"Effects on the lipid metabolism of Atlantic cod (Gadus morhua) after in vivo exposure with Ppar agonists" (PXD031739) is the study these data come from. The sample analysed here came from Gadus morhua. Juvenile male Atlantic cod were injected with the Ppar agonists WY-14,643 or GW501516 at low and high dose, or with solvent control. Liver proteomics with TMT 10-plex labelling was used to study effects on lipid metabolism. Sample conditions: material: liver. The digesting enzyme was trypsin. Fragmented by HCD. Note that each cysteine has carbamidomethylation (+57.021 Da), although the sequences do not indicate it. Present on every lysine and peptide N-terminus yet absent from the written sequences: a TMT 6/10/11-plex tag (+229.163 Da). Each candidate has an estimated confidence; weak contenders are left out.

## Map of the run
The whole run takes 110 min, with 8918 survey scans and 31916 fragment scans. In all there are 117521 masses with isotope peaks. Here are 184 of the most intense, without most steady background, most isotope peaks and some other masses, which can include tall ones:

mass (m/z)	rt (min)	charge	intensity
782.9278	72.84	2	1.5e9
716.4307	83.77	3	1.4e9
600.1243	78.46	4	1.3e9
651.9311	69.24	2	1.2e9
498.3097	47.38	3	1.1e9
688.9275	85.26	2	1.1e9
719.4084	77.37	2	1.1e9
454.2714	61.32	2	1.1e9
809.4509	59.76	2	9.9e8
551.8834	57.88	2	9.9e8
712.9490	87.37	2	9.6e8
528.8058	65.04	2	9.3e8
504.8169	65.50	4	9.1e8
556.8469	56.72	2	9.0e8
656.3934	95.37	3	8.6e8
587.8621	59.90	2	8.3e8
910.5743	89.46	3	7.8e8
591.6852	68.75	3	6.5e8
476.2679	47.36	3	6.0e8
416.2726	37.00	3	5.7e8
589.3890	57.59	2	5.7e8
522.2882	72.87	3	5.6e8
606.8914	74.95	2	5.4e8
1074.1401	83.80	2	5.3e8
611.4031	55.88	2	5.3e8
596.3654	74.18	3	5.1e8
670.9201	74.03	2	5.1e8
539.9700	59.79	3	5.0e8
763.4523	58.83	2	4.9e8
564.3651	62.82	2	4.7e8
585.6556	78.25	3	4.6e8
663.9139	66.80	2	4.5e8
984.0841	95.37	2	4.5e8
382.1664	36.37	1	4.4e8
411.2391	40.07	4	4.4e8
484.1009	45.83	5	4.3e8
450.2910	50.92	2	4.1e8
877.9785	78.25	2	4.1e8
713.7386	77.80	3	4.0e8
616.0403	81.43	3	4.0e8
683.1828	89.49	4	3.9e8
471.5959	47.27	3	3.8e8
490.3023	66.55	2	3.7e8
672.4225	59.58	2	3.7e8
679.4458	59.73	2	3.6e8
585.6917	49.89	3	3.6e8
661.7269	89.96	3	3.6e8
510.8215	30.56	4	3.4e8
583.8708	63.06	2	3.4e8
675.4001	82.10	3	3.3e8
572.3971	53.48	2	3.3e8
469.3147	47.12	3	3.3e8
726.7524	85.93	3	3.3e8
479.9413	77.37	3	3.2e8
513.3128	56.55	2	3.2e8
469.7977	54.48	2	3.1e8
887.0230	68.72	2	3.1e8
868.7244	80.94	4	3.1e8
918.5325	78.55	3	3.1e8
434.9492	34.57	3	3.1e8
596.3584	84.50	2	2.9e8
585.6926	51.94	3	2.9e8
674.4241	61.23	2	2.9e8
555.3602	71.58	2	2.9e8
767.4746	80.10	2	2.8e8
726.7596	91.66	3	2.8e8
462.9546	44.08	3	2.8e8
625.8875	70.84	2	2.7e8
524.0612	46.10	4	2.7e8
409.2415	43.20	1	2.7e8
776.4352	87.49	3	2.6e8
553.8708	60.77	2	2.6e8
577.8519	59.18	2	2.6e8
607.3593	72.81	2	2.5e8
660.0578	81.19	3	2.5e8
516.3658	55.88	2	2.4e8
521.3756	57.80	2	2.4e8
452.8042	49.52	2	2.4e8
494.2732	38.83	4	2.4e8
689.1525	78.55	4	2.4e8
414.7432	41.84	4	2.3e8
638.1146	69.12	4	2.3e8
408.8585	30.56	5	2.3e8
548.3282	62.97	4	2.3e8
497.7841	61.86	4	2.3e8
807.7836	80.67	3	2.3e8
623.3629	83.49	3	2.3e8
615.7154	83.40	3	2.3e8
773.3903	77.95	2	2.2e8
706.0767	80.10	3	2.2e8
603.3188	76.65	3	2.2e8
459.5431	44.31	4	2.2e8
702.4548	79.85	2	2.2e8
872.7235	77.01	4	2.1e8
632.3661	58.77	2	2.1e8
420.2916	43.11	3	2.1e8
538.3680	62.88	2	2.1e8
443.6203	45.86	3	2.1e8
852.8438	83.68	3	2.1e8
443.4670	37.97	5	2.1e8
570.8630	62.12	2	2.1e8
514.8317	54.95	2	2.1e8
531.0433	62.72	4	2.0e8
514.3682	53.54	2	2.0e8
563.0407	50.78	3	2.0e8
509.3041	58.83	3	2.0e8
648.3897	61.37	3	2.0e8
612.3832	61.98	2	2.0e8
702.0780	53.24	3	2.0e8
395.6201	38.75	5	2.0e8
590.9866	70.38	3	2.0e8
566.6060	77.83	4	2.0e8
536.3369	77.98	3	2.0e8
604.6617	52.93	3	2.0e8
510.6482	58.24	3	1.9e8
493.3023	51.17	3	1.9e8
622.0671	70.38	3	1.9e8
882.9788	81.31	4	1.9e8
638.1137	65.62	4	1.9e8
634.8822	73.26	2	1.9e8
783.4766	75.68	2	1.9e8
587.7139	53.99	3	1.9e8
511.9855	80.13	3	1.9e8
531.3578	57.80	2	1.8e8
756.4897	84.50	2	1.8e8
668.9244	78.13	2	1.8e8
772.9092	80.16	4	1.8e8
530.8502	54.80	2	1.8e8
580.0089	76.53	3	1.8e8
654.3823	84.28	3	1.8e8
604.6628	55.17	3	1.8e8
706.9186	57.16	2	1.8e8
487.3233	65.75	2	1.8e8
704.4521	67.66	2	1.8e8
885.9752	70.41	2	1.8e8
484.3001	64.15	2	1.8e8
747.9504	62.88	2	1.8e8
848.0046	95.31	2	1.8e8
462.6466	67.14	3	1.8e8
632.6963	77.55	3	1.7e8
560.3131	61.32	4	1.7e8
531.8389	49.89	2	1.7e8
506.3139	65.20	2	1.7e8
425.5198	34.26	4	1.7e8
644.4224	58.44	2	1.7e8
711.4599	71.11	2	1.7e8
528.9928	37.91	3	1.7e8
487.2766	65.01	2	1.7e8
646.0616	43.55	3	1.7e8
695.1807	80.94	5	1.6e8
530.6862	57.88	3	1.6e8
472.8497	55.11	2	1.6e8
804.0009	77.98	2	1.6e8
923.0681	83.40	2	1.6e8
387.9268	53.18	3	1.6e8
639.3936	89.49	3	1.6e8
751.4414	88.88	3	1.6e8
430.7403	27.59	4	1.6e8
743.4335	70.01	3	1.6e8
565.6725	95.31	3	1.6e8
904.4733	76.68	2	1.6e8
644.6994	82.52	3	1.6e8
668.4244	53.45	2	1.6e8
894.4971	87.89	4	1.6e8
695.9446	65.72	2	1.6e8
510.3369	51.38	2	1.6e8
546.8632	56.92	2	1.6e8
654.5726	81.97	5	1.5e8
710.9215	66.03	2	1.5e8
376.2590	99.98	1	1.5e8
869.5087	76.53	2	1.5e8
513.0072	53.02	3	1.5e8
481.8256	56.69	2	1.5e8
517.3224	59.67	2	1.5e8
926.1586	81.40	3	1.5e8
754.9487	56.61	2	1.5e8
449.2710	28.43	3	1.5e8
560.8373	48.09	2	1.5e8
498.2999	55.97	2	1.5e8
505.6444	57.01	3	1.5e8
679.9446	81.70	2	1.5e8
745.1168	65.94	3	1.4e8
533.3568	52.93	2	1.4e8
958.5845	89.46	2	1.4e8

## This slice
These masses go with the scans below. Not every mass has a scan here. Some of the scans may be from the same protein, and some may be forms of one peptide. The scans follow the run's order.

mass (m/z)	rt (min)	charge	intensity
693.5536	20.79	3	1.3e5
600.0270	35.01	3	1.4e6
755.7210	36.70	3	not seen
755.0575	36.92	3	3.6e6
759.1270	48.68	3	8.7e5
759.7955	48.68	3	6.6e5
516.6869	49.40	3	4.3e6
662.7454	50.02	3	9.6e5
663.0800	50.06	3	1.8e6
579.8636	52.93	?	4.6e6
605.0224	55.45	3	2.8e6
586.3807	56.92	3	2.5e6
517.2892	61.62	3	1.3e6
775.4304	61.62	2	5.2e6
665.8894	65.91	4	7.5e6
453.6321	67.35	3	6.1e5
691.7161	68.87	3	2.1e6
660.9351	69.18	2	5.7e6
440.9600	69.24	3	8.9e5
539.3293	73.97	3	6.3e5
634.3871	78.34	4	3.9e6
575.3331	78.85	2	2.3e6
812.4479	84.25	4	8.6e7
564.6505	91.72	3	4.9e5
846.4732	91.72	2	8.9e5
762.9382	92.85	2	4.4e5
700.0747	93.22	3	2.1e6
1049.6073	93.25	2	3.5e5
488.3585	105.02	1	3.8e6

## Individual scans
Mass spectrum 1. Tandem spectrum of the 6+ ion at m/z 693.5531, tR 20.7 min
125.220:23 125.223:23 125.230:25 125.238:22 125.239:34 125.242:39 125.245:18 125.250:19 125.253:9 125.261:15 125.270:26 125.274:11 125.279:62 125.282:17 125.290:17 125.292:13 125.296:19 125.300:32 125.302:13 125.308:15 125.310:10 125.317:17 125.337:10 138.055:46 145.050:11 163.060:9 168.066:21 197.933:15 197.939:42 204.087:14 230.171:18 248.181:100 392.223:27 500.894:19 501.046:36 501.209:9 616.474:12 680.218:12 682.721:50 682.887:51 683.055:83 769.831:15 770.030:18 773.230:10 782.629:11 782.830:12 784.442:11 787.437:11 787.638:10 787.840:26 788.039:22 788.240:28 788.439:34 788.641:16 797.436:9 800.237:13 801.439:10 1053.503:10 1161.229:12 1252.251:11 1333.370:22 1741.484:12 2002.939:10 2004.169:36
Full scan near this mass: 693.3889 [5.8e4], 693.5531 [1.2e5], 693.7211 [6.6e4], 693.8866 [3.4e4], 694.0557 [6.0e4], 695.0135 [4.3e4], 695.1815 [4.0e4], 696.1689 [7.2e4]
Proposed peptide: no confident match

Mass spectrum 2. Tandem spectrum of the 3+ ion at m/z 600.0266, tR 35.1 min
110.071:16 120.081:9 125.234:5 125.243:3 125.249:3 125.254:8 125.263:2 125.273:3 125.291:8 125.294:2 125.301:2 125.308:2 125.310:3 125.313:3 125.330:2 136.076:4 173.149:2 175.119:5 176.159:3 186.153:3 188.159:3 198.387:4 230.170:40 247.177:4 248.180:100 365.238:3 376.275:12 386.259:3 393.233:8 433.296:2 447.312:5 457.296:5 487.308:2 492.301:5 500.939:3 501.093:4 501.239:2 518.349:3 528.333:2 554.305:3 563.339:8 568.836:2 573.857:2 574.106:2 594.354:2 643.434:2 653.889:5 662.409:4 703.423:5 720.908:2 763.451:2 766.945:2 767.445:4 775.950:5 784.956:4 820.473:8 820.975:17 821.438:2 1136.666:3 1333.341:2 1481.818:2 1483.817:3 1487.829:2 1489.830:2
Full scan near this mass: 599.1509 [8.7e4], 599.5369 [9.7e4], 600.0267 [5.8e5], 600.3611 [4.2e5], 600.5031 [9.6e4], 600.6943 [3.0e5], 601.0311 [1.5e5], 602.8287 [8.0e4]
Proposed peptide: unidentified

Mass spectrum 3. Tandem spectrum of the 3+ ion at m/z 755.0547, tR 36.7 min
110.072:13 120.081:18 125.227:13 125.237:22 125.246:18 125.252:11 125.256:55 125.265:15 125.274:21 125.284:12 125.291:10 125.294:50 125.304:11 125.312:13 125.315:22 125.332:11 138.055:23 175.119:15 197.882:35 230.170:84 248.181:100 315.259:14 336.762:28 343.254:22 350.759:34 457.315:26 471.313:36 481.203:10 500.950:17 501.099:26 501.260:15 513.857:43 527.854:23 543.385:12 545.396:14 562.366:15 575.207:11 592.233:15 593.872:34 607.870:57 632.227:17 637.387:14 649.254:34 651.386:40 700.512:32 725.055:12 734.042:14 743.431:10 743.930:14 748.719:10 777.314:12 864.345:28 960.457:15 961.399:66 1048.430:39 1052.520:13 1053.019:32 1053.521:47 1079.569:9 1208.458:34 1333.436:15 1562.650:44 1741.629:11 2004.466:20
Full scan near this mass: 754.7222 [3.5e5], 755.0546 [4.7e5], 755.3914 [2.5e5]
Proposed peptide: LKPGSICSPSQGPCCR via the M+1 peak
Confidence: secure, 99%
Source protein: Disintegrin and metalloproteinase domain-containing protein 10 (A0A8C5FWP0)
Fragment ions: 230.170 cleaved tag; 961.399 y8; 607.870 b7 2+; 1562.650 y14; 651.386 b8 2+; 1048.430 y9; 471.313 b5 2+; 1208.458 y10; 649.254 y5; 350.759 b2 2+; 700.512 b2; 864.345 y7; 527.854 b6 2+; 343.254 b1; 632.227 y5-NH3; 592.233 y4; 960.457 y15 2+; 175.119 y1; 743.930 b10 2+ isotope; 315.259 a1; 777.314 y6; 575.207 y4-NH3; 743.431 b10 2+; 481.203 y8 2+; 748.719 precursor-H2O 3+

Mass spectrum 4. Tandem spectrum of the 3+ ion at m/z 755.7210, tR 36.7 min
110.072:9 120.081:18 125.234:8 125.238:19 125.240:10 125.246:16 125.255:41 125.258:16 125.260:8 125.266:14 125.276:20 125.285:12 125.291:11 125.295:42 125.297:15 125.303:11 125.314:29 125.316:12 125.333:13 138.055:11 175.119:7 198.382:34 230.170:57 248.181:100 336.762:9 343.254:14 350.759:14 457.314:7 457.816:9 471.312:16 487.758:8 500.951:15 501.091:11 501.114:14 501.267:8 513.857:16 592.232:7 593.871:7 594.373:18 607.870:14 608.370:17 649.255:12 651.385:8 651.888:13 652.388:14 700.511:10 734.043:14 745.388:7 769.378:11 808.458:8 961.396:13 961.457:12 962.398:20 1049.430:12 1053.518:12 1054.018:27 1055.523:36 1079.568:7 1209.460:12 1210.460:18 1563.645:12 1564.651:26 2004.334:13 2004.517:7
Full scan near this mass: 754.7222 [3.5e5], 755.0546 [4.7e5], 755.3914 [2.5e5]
Proposed peptide: LKPGSICSPSQ[Deamidated]GPCCR via the M+2 peak
Confidence: favoured, 80%
Source protein: Disintegrin and metalloproteinase domain-containing protein 10 (A0A8C5FWP0), if the peptide is right
Fragment ions: 230.170 cleaved tag; 1564.651 y14 isotope; 608.370 b7 2+ isotope; 471.312 b5 2+; 343.254 b1; 350.759 b2 2+; 607.870 b7 2+; 652.388 b8 2+ 2nd isotope; 651.888 b8 2+ isotope; 649.255 y5; 1563.645 y14; 700.511 b2; 651.385 b8 2+; 592.232 y4; 175.119 y1

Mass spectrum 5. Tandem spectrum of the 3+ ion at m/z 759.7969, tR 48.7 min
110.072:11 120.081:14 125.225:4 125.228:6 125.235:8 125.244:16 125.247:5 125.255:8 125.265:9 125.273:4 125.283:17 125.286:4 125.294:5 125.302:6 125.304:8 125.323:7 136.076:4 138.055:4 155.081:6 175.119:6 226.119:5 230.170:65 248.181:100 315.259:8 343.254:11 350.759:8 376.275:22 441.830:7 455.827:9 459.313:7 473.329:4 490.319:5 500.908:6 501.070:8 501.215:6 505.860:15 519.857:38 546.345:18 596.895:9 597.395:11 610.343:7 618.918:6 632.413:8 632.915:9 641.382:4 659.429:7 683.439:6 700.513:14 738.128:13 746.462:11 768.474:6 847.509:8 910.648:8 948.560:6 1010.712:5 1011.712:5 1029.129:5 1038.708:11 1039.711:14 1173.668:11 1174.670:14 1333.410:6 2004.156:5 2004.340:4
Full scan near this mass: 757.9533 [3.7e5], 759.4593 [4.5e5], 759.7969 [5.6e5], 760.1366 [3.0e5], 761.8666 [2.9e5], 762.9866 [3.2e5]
Proposed peptide: IKPLQPGATTSLSM[Oxidation]K via the M+2 peak
Confidence: secure, 99%
Source protein: aromatase (A0A8C5BMA8)
Fragment ions: 230.170 cleaved tag; 519.857 b5 2+; 376.275 y1; 546.345 y3-CH4SO; 1174.670 y10-CH4SO isotope; 700.513 b2; 1039.711 b5 isotope; 1038.708 b5; 343.254 b1; 746.462 y5-CH4SO; 1173.668 y10-CH4SO; 597.395 b7 2+ isotope; 596.895 b7 2+; 632.915 b8 2+ isotope; 455.827 b4 2+; 350.759 b2 2+; 315.259 a1; 632.413 b8 2+; 847.509 y6-CH4SO; 910.648 b4; 610.343 y3; 459.313 y2-CH4SO; 659.429 y4-CH4SO; 948.560 y7-CH4SO; 226.119 int PGA; 1011.712 a5 isotope; 1010.712 a5

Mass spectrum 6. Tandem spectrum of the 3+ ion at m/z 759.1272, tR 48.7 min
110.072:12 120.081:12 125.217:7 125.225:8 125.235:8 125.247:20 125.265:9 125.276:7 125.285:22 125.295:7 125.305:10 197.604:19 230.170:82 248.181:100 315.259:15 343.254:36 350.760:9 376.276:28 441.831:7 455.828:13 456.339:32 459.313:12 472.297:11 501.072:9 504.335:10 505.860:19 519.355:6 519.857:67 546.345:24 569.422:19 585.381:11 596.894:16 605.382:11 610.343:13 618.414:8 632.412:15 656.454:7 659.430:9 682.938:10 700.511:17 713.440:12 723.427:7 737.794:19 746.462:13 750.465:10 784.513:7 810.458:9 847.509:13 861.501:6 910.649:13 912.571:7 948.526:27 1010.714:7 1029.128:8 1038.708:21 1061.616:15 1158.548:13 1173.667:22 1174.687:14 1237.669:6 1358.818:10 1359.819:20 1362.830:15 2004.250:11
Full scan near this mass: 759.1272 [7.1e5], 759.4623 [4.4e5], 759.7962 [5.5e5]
Proposed peptide: IKPLQPGATTSLSM[Oxidation]K
Confidence: secure, 99%
Source protein: aromatase (A0A8C5BMA8)
Fragment ions: 230.170 cleaved tag; 519.857 b5 2+; 343.254 b1; 376.276 y1; 546.345 y3-CH4SO; 1173.667 y10-CH4SO; 1038.708 b5; 737.794 precursor-CH4SO 3+; 700.511 b2; 596.894 b7 2+; 315.259 a1; 632.412 b8 2+; 746.462 y5-CH4SO; 455.828 b4 2+; 847.509 y6-CH4SO; 910.649 b4; 610.343 y3; 459.313 y2-CH4SO; 682.938 b9 2+; 350.760 b2 2+; 810.458 y5; 659.430 y4-CH4SO; 1010.714 a5; 723.427 y4; 1237.669 y10
Probably mixed in: LLISQQTQK [z=2] - 456.339 b2; 504.335 y2; 569.422 b3; 605.382 y3; 656.454 b4; 784.513 b5; 861.501 y5; 912.571 b6; 948.526 y6; 1061.616 y7

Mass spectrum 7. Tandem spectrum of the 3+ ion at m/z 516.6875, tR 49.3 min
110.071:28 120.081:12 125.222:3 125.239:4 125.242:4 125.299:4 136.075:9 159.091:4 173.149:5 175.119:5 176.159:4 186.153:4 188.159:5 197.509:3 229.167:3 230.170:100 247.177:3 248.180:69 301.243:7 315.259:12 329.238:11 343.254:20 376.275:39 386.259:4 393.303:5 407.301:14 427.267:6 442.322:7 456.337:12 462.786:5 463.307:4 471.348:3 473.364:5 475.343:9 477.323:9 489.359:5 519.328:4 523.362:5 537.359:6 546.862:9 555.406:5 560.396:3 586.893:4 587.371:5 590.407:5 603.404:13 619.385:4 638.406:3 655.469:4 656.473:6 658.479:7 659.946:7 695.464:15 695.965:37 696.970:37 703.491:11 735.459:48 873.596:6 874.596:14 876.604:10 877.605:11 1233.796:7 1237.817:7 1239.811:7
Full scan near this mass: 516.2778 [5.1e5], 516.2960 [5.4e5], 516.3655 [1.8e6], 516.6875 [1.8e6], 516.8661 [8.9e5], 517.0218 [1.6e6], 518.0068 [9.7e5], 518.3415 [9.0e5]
Proposed peptide: ILKPYVK
Confidence: secure, 99%
Source protein: aromatase (A0A8C5BMA8)
Fragment ions: 230.170 cleaved tag; 735.459 y4; 376.275 y1; 343.254 b1; 407.301 b3 2+; 603.404 y6 2+; 315.259 a1; 456.337 b2; 546.862 y5 2+; 136.075 imm(Y); 475.343 y2; 537.359 b5 2+; 586.893 b6 2+; 638.406 y3

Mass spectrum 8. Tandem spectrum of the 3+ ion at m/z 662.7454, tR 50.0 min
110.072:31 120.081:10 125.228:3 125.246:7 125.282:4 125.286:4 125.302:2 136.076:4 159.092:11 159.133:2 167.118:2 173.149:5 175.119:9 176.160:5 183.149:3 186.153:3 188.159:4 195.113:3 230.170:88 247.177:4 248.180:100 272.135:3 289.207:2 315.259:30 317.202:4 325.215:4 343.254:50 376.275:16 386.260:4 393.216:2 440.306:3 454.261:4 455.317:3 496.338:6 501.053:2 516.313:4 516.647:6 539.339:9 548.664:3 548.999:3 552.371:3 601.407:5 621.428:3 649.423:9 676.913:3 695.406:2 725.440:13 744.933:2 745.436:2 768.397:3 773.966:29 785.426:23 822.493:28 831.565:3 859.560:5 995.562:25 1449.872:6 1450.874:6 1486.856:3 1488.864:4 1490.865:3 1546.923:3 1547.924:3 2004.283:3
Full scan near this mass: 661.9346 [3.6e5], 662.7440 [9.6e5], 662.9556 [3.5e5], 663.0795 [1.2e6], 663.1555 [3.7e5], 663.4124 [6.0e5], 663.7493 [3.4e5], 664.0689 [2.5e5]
Proposed peptide: LPPPKPLPGAGTLNR
Confidence: secure, 99%
Source protein: Disintegrin and metalloproteinase domain-containing protein 10 (A0A8C5FWP0)
Fragment ions: 230.170 cleaved tag; 343.254 b1; 315.259 a1; 773.966 y13 2+; 822.493 y14 2+; 995.562 y10; 785.426 y8; 725.440 y12 2+; 649.423 int PPPK; 175.119 y1; 1450.874 y12 isotope; 1449.872 y12; 496.338 b5 2+; 516.647 y13 3+ isotope; 601.407 b7 2+; 859.560 int PPPKPL; 516.313 y13 3+; 440.306 b2; 552.371 int PPK; 548.999 y14 3+ isotope; 768.397 y8-NH3; 676.913 y11 2+; 272.135 y2-NH3; 1547.924 y13 isotope; 548.664 y14 3+; 1546.923 y13; 393.216 y8 2+

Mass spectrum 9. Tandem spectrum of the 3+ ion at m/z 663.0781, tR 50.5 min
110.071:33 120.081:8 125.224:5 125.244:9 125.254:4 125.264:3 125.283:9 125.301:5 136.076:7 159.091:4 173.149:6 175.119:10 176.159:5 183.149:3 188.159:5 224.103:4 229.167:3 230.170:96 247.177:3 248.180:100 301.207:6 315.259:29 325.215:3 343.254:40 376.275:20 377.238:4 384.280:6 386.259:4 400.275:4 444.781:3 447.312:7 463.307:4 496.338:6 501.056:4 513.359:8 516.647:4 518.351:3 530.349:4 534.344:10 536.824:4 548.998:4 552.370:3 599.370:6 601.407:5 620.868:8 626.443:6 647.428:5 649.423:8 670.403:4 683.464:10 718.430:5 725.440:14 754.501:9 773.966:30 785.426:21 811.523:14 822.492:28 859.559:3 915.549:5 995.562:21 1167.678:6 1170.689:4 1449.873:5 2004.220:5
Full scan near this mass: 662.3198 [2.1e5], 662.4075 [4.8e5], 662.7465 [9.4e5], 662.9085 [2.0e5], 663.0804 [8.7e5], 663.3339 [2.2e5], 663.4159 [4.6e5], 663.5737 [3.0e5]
Proposed peptide: LPPPKPLPGAGTLNR via the M+1 peak
Confidence: favoured, 75%
Source protein: Disintegrin and metalloproteinase domain-containing protein 10 (A0A8C5FWP0), if the peptide is right
Fragment ions: 230.170 cleaved tag; 343.254 b1; 773.966 y13 2+; 315.259 a1; 822.492 y14 2+; 785.426 y8; 995.562 y10; 725.440 y12 2+; 175.119 y1; 649.423 int PPPK; 496.338 b5 2+; 1449.873 y12; 601.407 b7 2+; 859.559 int PPPKPL; 552.370 int PPK

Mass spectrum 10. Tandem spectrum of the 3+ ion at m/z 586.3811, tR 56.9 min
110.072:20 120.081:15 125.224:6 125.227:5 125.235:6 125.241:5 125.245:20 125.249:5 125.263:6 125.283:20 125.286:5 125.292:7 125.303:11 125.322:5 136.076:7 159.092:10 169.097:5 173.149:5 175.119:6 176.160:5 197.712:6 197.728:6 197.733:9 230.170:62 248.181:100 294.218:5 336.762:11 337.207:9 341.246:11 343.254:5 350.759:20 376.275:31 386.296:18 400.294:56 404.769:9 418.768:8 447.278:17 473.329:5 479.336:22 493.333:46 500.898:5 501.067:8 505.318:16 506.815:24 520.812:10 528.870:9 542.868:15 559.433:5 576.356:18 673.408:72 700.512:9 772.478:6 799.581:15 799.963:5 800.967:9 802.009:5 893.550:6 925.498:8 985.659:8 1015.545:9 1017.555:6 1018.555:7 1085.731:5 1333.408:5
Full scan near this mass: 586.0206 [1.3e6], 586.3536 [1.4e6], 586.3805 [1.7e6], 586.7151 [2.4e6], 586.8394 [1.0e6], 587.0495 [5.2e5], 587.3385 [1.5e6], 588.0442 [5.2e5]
Proposed peptide: KLVWVPAEK
Confidence: secure, 99%
Source protein: Myosin-9 (LOC115540203, A0A8C5BLE1)
Fragment ions: 673.408 y4; 230.170 cleaved tag; 400.294 b3 2+; 493.333 b4 2+; 376.275 y1; 350.759 b2 2+; 576.356 y3; 505.318 y2; 799.581 b3; 542.868 b5 2+; 159.092 imm(W); 337.207 y4 2+; 700.512 b2; 985.659 b4; 772.478 y5; 294.218 b1 2+; 559.433 a1

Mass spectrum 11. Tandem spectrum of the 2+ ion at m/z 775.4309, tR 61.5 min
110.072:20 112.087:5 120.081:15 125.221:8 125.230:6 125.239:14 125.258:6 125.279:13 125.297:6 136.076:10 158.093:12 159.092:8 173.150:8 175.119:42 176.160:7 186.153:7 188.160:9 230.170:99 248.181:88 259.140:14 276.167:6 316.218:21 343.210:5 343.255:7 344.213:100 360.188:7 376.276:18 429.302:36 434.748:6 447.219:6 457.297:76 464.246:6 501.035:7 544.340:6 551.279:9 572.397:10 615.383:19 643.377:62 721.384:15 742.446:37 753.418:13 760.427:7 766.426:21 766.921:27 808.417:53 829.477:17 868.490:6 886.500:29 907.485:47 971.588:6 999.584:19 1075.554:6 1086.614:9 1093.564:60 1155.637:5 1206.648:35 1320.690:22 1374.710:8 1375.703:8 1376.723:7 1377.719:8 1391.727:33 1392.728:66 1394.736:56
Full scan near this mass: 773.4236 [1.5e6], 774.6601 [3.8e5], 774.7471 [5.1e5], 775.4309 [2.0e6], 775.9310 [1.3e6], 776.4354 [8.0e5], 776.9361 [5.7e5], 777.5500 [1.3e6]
Proposed peptide: NLWVSGLSSTTR
Confidence: secure, 99%
Source protein: Scaffold attachment factor B (safb, A0A8C5A7T6)
Fragment ions: 344.213 b1; 230.170 cleaved tag; 457.297 b2; 643.377 b3; 1093.564 y10; 808.417 y8; 907.485 y9; 175.119 y1; 742.446 b4; 429.302 a2; 1206.648 y11; 886.500 b6; 766.921 precursor-NH3 2+; 766.426 precursor-H2O 2+; 316.218 a1; 615.383 a3; 999.584 b7; 829.477 b5; 721.384 y7; 259.140 y2-NH3; 158.093 y1-NH3; 1086.614 b8; 551.279 y5; 159.092 imm(W); 360.188 y3-NH3; 276.167 y2; 868.490 b6-H2O; 464.246 y4; 971.588 a7; 1075.554 y10-H2O; 447.219 y4-NH3; 1155.637 b9-H2O; 112.087 imm(R-NH3)

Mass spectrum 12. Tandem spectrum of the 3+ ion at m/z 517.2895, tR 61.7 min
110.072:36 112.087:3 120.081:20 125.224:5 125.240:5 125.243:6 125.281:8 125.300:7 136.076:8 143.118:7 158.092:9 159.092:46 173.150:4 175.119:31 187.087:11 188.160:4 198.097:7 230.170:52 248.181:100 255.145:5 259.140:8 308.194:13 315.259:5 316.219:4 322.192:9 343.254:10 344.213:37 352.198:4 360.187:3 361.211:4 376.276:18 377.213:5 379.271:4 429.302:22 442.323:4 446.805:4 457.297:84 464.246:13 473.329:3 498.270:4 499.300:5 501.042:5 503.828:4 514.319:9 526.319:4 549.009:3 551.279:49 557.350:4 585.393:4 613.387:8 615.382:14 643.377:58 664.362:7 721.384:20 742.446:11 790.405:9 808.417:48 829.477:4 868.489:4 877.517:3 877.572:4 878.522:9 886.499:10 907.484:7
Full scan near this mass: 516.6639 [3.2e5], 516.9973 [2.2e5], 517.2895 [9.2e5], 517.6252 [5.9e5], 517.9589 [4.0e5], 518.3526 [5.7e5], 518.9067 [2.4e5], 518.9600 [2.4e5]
Same neutral mass as scan 11, in a different charge state and at about the same time. Shared peaks include scan 11's b5, b6, y1, y4, y5, y7, y8 and y9.
Proposed peptide: NLWVSGLSSTTR
Confidence: secure, 99%
Source protein: Scaffold attachment factor B (safb, A0A8C5A7T6)
Fragment ions: 457.297 b2; 643.377 b3; 230.170 cleaved tag; 551.279 y5; 808.417 y8; 159.092 imm(W); 344.213 b1; 175.119 y1; 429.302 a2; 721.384 y7; 615.382 a3; 464.246 y4; 742.446 b4; 886.499 b6; 158.092 y1-NH3; 790.405 y8-H2O; 259.140 y2-NH3; 907.484 y9; 664.362 y6; 377.213 y3; 316.219 a1; 868.489 b6-H2O; 829.477 b5; 360.187 y3-NH3; 112.087 imm(R-NH3)

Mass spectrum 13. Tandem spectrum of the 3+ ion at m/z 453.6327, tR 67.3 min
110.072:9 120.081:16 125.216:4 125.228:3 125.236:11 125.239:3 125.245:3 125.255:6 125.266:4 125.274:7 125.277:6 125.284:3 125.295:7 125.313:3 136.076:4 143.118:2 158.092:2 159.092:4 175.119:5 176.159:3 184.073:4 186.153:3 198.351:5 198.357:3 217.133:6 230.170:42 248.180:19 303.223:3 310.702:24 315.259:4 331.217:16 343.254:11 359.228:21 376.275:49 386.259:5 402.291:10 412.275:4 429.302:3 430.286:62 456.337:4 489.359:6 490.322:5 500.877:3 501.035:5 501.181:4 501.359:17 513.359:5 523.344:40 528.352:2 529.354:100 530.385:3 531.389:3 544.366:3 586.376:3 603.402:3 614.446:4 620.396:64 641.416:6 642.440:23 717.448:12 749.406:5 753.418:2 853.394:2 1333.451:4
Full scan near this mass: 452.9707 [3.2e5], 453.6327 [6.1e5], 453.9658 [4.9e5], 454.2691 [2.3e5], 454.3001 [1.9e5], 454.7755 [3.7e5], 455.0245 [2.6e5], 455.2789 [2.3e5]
Proposed peptide: TVVIPPFK
Confidence: secure, 99%
Source protein: peptidylprolyl isomerase (A0A8C5CW42)
Fragment ions: 529.354 b3; 620.396 y3; 430.286 b2; 376.275 y1; 230.170 cleaved tag; 523.344 y2; 310.702 y3 2+; 642.440 b4; 359.228 y4 2+; 501.359 a3; 331.217 b1; 120.081 imm(F); 717.448 y4; 402.291 a2; 614.446 a4; 412.275 b2-H2O; 303.223 a1

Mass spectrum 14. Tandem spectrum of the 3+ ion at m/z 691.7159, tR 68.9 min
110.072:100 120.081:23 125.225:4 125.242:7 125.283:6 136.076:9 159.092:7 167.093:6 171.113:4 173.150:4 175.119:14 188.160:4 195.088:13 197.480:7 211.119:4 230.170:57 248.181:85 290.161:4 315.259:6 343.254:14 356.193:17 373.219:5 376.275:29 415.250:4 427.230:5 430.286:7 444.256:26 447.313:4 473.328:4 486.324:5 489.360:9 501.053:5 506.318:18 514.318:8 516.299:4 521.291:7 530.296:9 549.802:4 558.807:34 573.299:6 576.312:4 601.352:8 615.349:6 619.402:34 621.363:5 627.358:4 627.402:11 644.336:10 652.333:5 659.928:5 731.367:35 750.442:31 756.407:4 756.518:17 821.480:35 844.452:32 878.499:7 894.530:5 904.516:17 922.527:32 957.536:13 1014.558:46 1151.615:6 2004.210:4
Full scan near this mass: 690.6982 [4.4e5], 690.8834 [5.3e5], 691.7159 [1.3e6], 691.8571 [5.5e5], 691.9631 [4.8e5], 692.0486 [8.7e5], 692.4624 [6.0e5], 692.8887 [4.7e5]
Proposed peptide: IYIMATHGLLSAEAPTR
Confidence: secure, 99%
Source protein: Ribose-phosphate pyrophosphokinase N-terminal domain-containing protein (A0A8C5FSA9)
Fragment ions: 110.072 imm(H); 230.170 cleaved tag; 1014.558 y10; 821.480 b5; 731.367 y7; 558.807 b8 2+; 619.402 b3; 922.527 b6; 844.452 y8; 750.442 b4; 444.256 y4; 506.318 b2; 904.516 b6-H2O; 356.193 y3-NH3; 343.254 b1; 175.119 y1; 195.088 int HG; 957.536 y9; 644.336 y6; 136.076 imm(Y); 530.296 b7 2+; 521.291 b7-H2O 2+; 1151.615 y11; 315.259 a1; 615.349 b9 2+; 167.093 int HG-CO; 573.299 y5; 373.219 y3; 894.530 a6; 427.230 y4-NH3; 576.312 y11 2+; 549.802 b8-H2O 2+; 171.113 int GL

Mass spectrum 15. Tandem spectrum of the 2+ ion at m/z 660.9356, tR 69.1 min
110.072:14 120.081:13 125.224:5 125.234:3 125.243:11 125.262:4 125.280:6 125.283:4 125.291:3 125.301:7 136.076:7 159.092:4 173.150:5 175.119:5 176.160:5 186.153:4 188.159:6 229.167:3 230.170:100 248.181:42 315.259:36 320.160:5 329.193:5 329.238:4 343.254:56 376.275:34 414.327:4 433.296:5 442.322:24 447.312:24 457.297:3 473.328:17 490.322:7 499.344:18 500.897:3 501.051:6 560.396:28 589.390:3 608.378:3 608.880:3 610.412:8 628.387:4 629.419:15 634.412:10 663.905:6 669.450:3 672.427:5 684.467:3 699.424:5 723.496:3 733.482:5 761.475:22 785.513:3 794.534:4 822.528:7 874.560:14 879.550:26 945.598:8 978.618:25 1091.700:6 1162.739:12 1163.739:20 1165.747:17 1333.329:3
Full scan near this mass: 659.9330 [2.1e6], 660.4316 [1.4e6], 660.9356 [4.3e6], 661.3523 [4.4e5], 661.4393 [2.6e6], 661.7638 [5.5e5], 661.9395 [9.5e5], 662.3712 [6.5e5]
Proposed peptide: IVGYVLAK
Confidence: secure, 99%
Source protein: N-terminal amino-acid N(alpha)-acetyltransferase NatA (NAA10, A0A8C5BEB7)
Fragment ions: 230.170 cleaved tag; 343.254 b1; 315.259 a1; 376.275 y1; 560.396 y3; 879.550 y6; 978.618 y7; 447.312 y2; 442.322 b2; 761.475 b5; 499.344 b3; 874.560 b6; 945.598 b7; 822.528 y5; 136.076 imm(Y); 320.160 int VGY; 733.482 a5; 414.327 a2

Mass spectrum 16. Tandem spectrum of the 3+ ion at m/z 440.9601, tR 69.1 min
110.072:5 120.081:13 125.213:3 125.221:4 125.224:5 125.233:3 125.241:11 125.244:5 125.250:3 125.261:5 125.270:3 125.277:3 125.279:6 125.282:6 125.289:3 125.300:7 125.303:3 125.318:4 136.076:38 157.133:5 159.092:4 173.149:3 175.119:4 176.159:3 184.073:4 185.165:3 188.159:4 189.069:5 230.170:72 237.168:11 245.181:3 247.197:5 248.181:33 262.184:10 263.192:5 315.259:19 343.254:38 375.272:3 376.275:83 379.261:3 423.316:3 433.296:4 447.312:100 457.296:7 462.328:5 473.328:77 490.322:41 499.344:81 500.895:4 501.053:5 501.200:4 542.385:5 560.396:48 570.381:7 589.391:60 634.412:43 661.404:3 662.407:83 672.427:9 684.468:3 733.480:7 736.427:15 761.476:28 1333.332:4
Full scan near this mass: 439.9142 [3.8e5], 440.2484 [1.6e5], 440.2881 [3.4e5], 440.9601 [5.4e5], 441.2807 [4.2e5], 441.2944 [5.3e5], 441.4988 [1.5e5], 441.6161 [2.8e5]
The same neutral mass as scan 15, in a different charge state and at about the same time. Recurring here: scan 15's b1, b3, b5, y1, y2 and y3.
Proposed peptide: IVGYVLAK
Confidence: secure, 99%
Source protein: N-terminal amino-acid N(alpha)-acetyltransferase NatA (NAA10, A0A8C5BEB7)
Fragment ions: 447.312 y2; 376.275 y1; 662.407 b4; 499.344 b3; 230.170 cleaved tag; 560.396 y3; 634.412 a4; 136.076 imm(Y); 343.254 b1; 761.476 b5; 315.259 a1; 733.480 a5; 542.385 y3-H2O

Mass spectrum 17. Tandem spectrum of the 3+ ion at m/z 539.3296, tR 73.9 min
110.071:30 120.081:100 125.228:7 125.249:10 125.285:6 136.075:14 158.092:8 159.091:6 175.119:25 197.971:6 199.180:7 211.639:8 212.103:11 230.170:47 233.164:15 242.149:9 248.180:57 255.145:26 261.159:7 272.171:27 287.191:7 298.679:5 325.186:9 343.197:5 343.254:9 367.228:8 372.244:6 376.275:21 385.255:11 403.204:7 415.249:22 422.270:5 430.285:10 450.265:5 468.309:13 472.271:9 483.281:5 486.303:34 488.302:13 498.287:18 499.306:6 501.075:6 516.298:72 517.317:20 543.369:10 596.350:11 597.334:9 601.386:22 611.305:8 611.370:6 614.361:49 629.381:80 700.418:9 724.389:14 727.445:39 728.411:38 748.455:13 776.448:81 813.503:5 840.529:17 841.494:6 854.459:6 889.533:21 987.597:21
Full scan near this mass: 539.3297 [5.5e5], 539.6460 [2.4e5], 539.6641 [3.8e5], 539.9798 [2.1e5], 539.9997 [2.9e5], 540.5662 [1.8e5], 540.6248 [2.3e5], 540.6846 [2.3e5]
Proposed peptide: GQTIFIIQTIPR
Confidence: secure, 99%
Source protein: a variant or close relative of Ribose-phosphate pyrophosphokinase N-terminal domain-containing protein (A0A8C5FSA9)
Fragment ions: 120.081 imm(F); 776.448 b5; 629.381 b4; 516.298 b3; 614.361 y5; 230.170 cleaved tag; 727.445 y6; 486.303 y4; 272.171 y2; 255.145 y2-NH3; 175.119 y1; 415.249 b2; 601.386 a4; 889.533 b6; 987.597 y8; 498.287 b3-H2O; 840.529 y7; 233.164 int IF-CO; 488.302 a3; 748.455 a5; 385.255 y3; 596.350 y5-H2O; 597.334 y5-NH3; 242.149 int IQ; 325.186 int QTI-H2O; 158.092 y1-NH3; 287.191 b1; 261.159 int IF; 611.370 b4-H2O; 298.679 y5-H2O 2+; 343.197 int QTI

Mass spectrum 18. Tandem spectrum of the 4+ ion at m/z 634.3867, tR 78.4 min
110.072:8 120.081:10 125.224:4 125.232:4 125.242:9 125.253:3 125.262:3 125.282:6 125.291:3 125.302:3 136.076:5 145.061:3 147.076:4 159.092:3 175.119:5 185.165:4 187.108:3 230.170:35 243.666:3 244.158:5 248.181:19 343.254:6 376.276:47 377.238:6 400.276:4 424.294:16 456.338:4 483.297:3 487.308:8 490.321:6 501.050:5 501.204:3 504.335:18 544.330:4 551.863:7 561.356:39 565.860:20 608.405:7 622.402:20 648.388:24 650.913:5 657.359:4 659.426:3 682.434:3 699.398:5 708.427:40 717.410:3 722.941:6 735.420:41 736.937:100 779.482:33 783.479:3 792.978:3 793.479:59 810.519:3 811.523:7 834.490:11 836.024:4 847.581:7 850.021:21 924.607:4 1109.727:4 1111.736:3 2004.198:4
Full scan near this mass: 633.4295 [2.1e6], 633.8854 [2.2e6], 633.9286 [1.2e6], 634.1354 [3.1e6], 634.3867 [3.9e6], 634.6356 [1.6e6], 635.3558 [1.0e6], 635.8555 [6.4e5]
Proposed peptide: FIKPWIGDGLLVSSGQK via the M+2 peak
Confidence: secure, 99%
Source protein: aromatase (A0A8C5BMA8)
Fragment ions: 736.937 b9 2+; 793.479 b10 2+; 376.276 y1; 735.420 y5; 708.427 b8 2+; 561.356 y3; 230.170 cleaved tag; 648.388 y4; 850.021 b11 2+; 622.402 b6 2+; 565.860 b5 2+; 504.335 y2; 424.294 b3 2+; 834.490 y6; 120.081 imm(F); 487.308 y2-NH3; 847.581 b3; 490.321 b2; 377.238 b1; 244.158 y2-NH3 2+; 650.913 b7 2+; 544.330 y3-NH3; 717.410 y5-H2O; 159.092 imm(W); 187.108 int VS; 145.061 int SG

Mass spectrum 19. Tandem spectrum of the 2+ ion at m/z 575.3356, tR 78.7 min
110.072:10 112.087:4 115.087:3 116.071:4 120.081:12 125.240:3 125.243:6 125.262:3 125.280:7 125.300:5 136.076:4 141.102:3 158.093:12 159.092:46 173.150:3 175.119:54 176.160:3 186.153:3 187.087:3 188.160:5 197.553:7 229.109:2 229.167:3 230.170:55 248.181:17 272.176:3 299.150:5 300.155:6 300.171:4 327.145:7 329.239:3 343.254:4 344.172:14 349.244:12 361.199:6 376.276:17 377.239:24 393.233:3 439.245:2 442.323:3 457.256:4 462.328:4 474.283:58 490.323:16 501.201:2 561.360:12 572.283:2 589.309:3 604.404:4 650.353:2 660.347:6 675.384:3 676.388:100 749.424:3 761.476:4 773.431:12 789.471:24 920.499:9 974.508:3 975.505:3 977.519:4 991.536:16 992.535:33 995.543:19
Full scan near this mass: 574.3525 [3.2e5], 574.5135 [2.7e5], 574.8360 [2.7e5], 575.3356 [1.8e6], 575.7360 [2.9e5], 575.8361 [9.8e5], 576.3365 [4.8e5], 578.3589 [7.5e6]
Proposed peptide: FIADLWR
Confidence: secure, 99%
Source protein: Myosin-9 (LOC115540203, A0A8C5BLE1)
Fragment ions: 676.388 b4; 474.283 y3; 230.170 cleaved tag; 175.119 y1; 159.092 imm(W); 789.471 b5; 377.239 b1; 490.323 b2; 344.172 y2-NH3; 561.360 b3; 158.093 y1-NH3; 773.431 y6; 120.081 imm(F); 349.244 a1; 660.347 y5; 300.155 int IAD; 361.199 y2; 300.171 int LW; 761.476 a5; 462.328 a2; 112.087 imm(R-NH3); 457.256 y3-NH3; 589.309 y4; 272.176 int LW-CO; 572.283 y4-NH3

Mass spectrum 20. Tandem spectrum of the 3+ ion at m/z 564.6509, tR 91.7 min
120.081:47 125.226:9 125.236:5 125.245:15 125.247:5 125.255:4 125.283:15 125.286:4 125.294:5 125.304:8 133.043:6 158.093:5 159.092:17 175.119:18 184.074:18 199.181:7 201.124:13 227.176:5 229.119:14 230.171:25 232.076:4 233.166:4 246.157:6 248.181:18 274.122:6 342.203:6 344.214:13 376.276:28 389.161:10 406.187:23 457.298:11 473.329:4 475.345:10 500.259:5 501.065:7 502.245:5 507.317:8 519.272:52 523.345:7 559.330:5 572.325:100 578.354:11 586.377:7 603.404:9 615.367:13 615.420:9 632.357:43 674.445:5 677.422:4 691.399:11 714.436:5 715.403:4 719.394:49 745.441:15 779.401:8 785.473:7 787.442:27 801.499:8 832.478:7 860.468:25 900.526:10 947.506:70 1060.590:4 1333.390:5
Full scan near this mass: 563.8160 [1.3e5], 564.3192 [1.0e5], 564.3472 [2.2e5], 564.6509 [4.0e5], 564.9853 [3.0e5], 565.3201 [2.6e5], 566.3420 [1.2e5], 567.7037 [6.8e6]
Proposed peptide: NLDFLDILLCAR
Confidence: secure, 99%
Source protein: aromatase (A0A8C5BMA8)
Fragment ions: 572.325 b3; 947.506 b6; 519.272 y4; 719.394 b4; 120.081 imm(F); 632.357 y5; 860.468 y7; 230.171 cleaved tag; 406.187 y3; 175.119 y1; 745.441 y6; 229.119 int LD; 344.214 b1; 201.124 int LD-CO; 457.298 b2; 691.399 a4; 389.161 y3-NH3; 832.478 b5; 199.181 int IL-CO; 133.043 imm(C(cam)); 342.203 int LDI; 274.122 int LC; 246.157 y2; 227.176 int IL; 502.245 y4-NH3; 158.093 y1-NH3; 232.076 int CA; 1060.590 b7

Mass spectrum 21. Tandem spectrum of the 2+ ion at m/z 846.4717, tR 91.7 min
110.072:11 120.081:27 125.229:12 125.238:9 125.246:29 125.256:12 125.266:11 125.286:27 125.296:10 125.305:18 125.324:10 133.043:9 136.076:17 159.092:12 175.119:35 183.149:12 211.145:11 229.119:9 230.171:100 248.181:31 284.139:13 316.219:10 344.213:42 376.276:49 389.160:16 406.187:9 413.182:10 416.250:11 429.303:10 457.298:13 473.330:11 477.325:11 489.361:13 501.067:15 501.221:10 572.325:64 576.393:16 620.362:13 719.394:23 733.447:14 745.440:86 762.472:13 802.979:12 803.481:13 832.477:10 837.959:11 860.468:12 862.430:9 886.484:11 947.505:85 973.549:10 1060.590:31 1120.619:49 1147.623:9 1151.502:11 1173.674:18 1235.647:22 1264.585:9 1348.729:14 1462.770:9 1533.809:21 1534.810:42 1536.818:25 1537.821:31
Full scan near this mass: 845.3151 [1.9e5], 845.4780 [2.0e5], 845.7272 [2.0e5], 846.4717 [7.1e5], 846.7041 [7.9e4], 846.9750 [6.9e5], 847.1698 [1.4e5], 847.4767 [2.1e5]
The same neutral mass as scan 20, at another charge and at about the same time. Shared peaks include scan 20's b4, b5, b6, b7, y1, y3, y6 and y7.
Proposed peptide: NLDFLDILLCAR
Confidence: secure, 99%
Source protein: aromatase (A0A8C5BMA8)
Fragment ions: 230.171 cleaved tag; 745.440 y6; 947.505 b6; 572.325 b3; 1120.619 y9; 344.213 b1; 175.119 y1; 1060.590 b7; 120.081 imm(F); 719.394 b4; 1235.647 y10; 1173.674 b8; 389.160 y3-NH3; 1348.729 y11; 457.298 b2; 860.468 y7; 837.959 precursor-NH3 2+; 973.549 y8; 832.477 b5; 316.219 a1; 429.303 a2; 133.043 imm(C(cam)); 229.119 int LD; 406.187 y3

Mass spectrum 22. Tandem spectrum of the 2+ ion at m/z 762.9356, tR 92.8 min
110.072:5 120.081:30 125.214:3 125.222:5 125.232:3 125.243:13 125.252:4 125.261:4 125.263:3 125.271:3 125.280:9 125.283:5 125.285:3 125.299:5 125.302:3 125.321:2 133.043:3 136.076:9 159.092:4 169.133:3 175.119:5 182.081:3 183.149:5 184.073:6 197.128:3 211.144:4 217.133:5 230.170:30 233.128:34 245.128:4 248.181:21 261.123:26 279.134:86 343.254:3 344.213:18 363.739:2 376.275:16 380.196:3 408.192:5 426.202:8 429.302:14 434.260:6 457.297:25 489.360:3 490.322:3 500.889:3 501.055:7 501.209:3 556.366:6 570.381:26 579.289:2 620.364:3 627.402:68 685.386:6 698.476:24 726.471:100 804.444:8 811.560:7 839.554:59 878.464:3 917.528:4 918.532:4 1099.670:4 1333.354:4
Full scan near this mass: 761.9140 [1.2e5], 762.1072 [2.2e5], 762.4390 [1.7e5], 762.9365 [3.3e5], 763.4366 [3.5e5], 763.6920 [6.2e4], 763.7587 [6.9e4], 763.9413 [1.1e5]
Proposed peptide: NIIGVIPYFPY
Confidence: secure, 99%
Source protein: Ribose-phosphate pyrophosphokinase N-terminal domain-containing protein (A0A8C5FSA9)
Fragment ions: 726.471 b5; 279.134 y2; 627.402 b4; 839.554 b6; 120.081 imm(F); 230.170 cleaved tag; 261.123 y2-H2O; 570.381 b3; 457.297 b2; 698.476 a5; 344.213 b1; 429.302 a2; 136.076 imm(Y); 426.202 y3; 811.560 a6; 183.149 int IP-CO; 217.133 int FP-CO; 408.192 y3-H2O; 245.128 int FP; 1099.670 b8; 211.144 int IP; 182.081 y1

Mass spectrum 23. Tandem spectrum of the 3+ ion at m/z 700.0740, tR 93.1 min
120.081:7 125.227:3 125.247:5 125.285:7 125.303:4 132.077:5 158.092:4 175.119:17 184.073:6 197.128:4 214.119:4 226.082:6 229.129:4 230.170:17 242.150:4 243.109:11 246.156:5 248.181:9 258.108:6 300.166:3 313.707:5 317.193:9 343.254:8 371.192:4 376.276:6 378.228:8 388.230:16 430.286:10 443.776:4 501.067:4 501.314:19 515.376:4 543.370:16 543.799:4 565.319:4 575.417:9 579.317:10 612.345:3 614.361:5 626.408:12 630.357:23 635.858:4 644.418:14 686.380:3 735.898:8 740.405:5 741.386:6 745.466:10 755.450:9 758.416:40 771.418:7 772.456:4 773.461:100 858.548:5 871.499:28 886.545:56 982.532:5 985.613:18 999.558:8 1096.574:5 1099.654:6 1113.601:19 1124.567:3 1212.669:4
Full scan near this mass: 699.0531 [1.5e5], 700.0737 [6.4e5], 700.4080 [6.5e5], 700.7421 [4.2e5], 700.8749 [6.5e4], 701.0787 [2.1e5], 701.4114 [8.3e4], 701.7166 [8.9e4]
Proposed peptide: LSITELVNQLQEIAAAR
Confidence: secure, 99%
Source protein: Cyclin G associated kinase (gak, A0A8C5A849)
Fragment ions: 773.461 b5; 886.545 b6; 758.416 y7; 871.499 y8; 630.357 y6; 501.314 y5; 1113.601 y10; 985.613 b7; 230.170 cleaved tag; 175.119 y1; 543.370 b3; 388.230 y4; 644.418 b4; 626.408 b4-H2O; 243.109 int NQ; 745.466 a5; 430.286 b2; 755.450 b5-H2O; 317.193 y3; 999.558 y9; 343.254 b1; 741.386 y7-NH3; 258.108 int QE; 1099.654 b8; 246.156 y2; 982.532 y9-NH3; 740.405 y7-H2O; 1096.574 y10-NH3; 858.548 a6; 371.192 int LQE; 242.150 int QL; 229.129 y2-NH3; 158.092 y1-NH3; 214.119 int VN; 1212.669 y11; 515.376 a3; 300.166 y3-NH3; 612.345 y6-H2O

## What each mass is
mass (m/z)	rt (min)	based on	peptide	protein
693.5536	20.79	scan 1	no label	-
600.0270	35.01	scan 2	no label	-
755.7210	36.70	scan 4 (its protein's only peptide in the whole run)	LKPGSICSPSQ[Deamidated]GPCCR via the M+2 peak (uncertain)	Disintegrin and metalloproteinase domain-containing protein 10 (A0A8C5FWP0), if the peptide is right (rests on one peptide)
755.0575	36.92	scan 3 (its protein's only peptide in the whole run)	LKPGSICSPSQGPCCR via the M+1 peak	Disintegrin and metalloproteinase domain-containing protein 10 (A0A8C5FWP0) (rests on one peptide)
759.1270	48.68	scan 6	IKPLQPGATTSLSM[Oxidation]K	aromatase (A0A8C5BMA8)
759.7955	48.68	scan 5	IKPLQPGATTSLSM[Oxidation]K via the M+2 peak	aromatase (A0A8C5BMA8)
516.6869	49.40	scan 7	ILKPYVK	aromatase (A0A8C5BMA8)
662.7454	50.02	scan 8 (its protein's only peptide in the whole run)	LPPPKPLPGAGTLNR	Disintegrin and metalloproteinase domain-containing protein 10 (A0A8C5FWP0) (rests on one peptide)
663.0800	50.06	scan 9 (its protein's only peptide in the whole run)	LPPPKPLPGAGTLNR via the M+1 peak (uncertain)	Disintegrin and metalloproteinase domain-containing protein 10 (A0A8C5FWP0), if the peptide is right (rests on one peptide)
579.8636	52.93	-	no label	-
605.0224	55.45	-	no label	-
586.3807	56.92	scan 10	KLVWVPAEK	Myosin-9 (A0A8C5BLE1)
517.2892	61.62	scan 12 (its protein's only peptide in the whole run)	NLWVSGLSSTTR	safb (rests on one peptide)
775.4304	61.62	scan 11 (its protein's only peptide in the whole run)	NLWVSGLSSTTR	safb (rests on one peptide)
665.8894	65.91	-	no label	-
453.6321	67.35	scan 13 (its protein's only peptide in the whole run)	TVVIPPFK	peptidylprolyl isomerase (A0A8C5CW42) (rests on one peptide)
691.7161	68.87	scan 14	IYIMATHGLLSAEAPTR	Ribose-phosphate pyrophosphokinase N-terminal domain-containing protein (A0A8C5FSA9)
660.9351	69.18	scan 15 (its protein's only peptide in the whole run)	IVGYVLAK	NAA10 (rests on one peptide)
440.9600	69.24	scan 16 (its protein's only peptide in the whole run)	IVGYVLAK	NAA10 (rests on one peptide)
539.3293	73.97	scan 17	GQTIFIIQTIPR	a variant or close relative of Ribose-phosphate pyrophosphokinase N-terminal domain-containing protein (A0A8C5FSA9)
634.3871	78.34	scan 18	FIKPWIGDGLLVSSGQK via the M+2 peak	aromatase (A0A8C5BMA8)
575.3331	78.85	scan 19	FIADLWR	Myosin-9 (A0A8C5BLE1)
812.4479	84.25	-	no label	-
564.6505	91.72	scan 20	NLDFLDILLCAR	aromatase (A0A8C5BMA8)
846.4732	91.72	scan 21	NLDFLDILLCAR	aromatase (A0A8C5BMA8)
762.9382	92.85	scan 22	NIIGVIPYFPY	Ribose-phosphate pyrophosphokinase N-terminal domain-containing protein (A0A8C5FSA9)
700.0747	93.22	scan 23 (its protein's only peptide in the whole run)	LSITELVNQLQEIAAAR	gak (rests on one peptide)
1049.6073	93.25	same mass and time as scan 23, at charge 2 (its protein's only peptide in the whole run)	LSITELVNQLQEIAAAR	gak (rests on one peptide)
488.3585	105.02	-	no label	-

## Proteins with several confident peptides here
- Scans 3 and 8: 2 peptides of Disintegrin and metalloproteinase domain-containing protein 10 (A0A8C5FWP0). These scans cover residues 573-588 and 787-801 of its 825 residues. Scans 4 and 9 may belong here too.
- Scans 5, 6, 7, 18, 20 and 21: 4 peptides of aromatase (A0A8C5BMA8). These scans cover residues 125-141, 157-163, 294-305 and 514-528 of its 530 residues.
- Scans 10 and 19: 2 peptides of Myosin-9 (LOC115540203, A0A8C5BLE1). These scans cover residues 28-36 and 612-618 of its 1961 residues.
- Scans 14, 17 and 22: 3 peptides of Ribose-phosphate pyrophosphokinase N-terminal domain-containing protein (A0A8C5FSA9) or of its close relatives.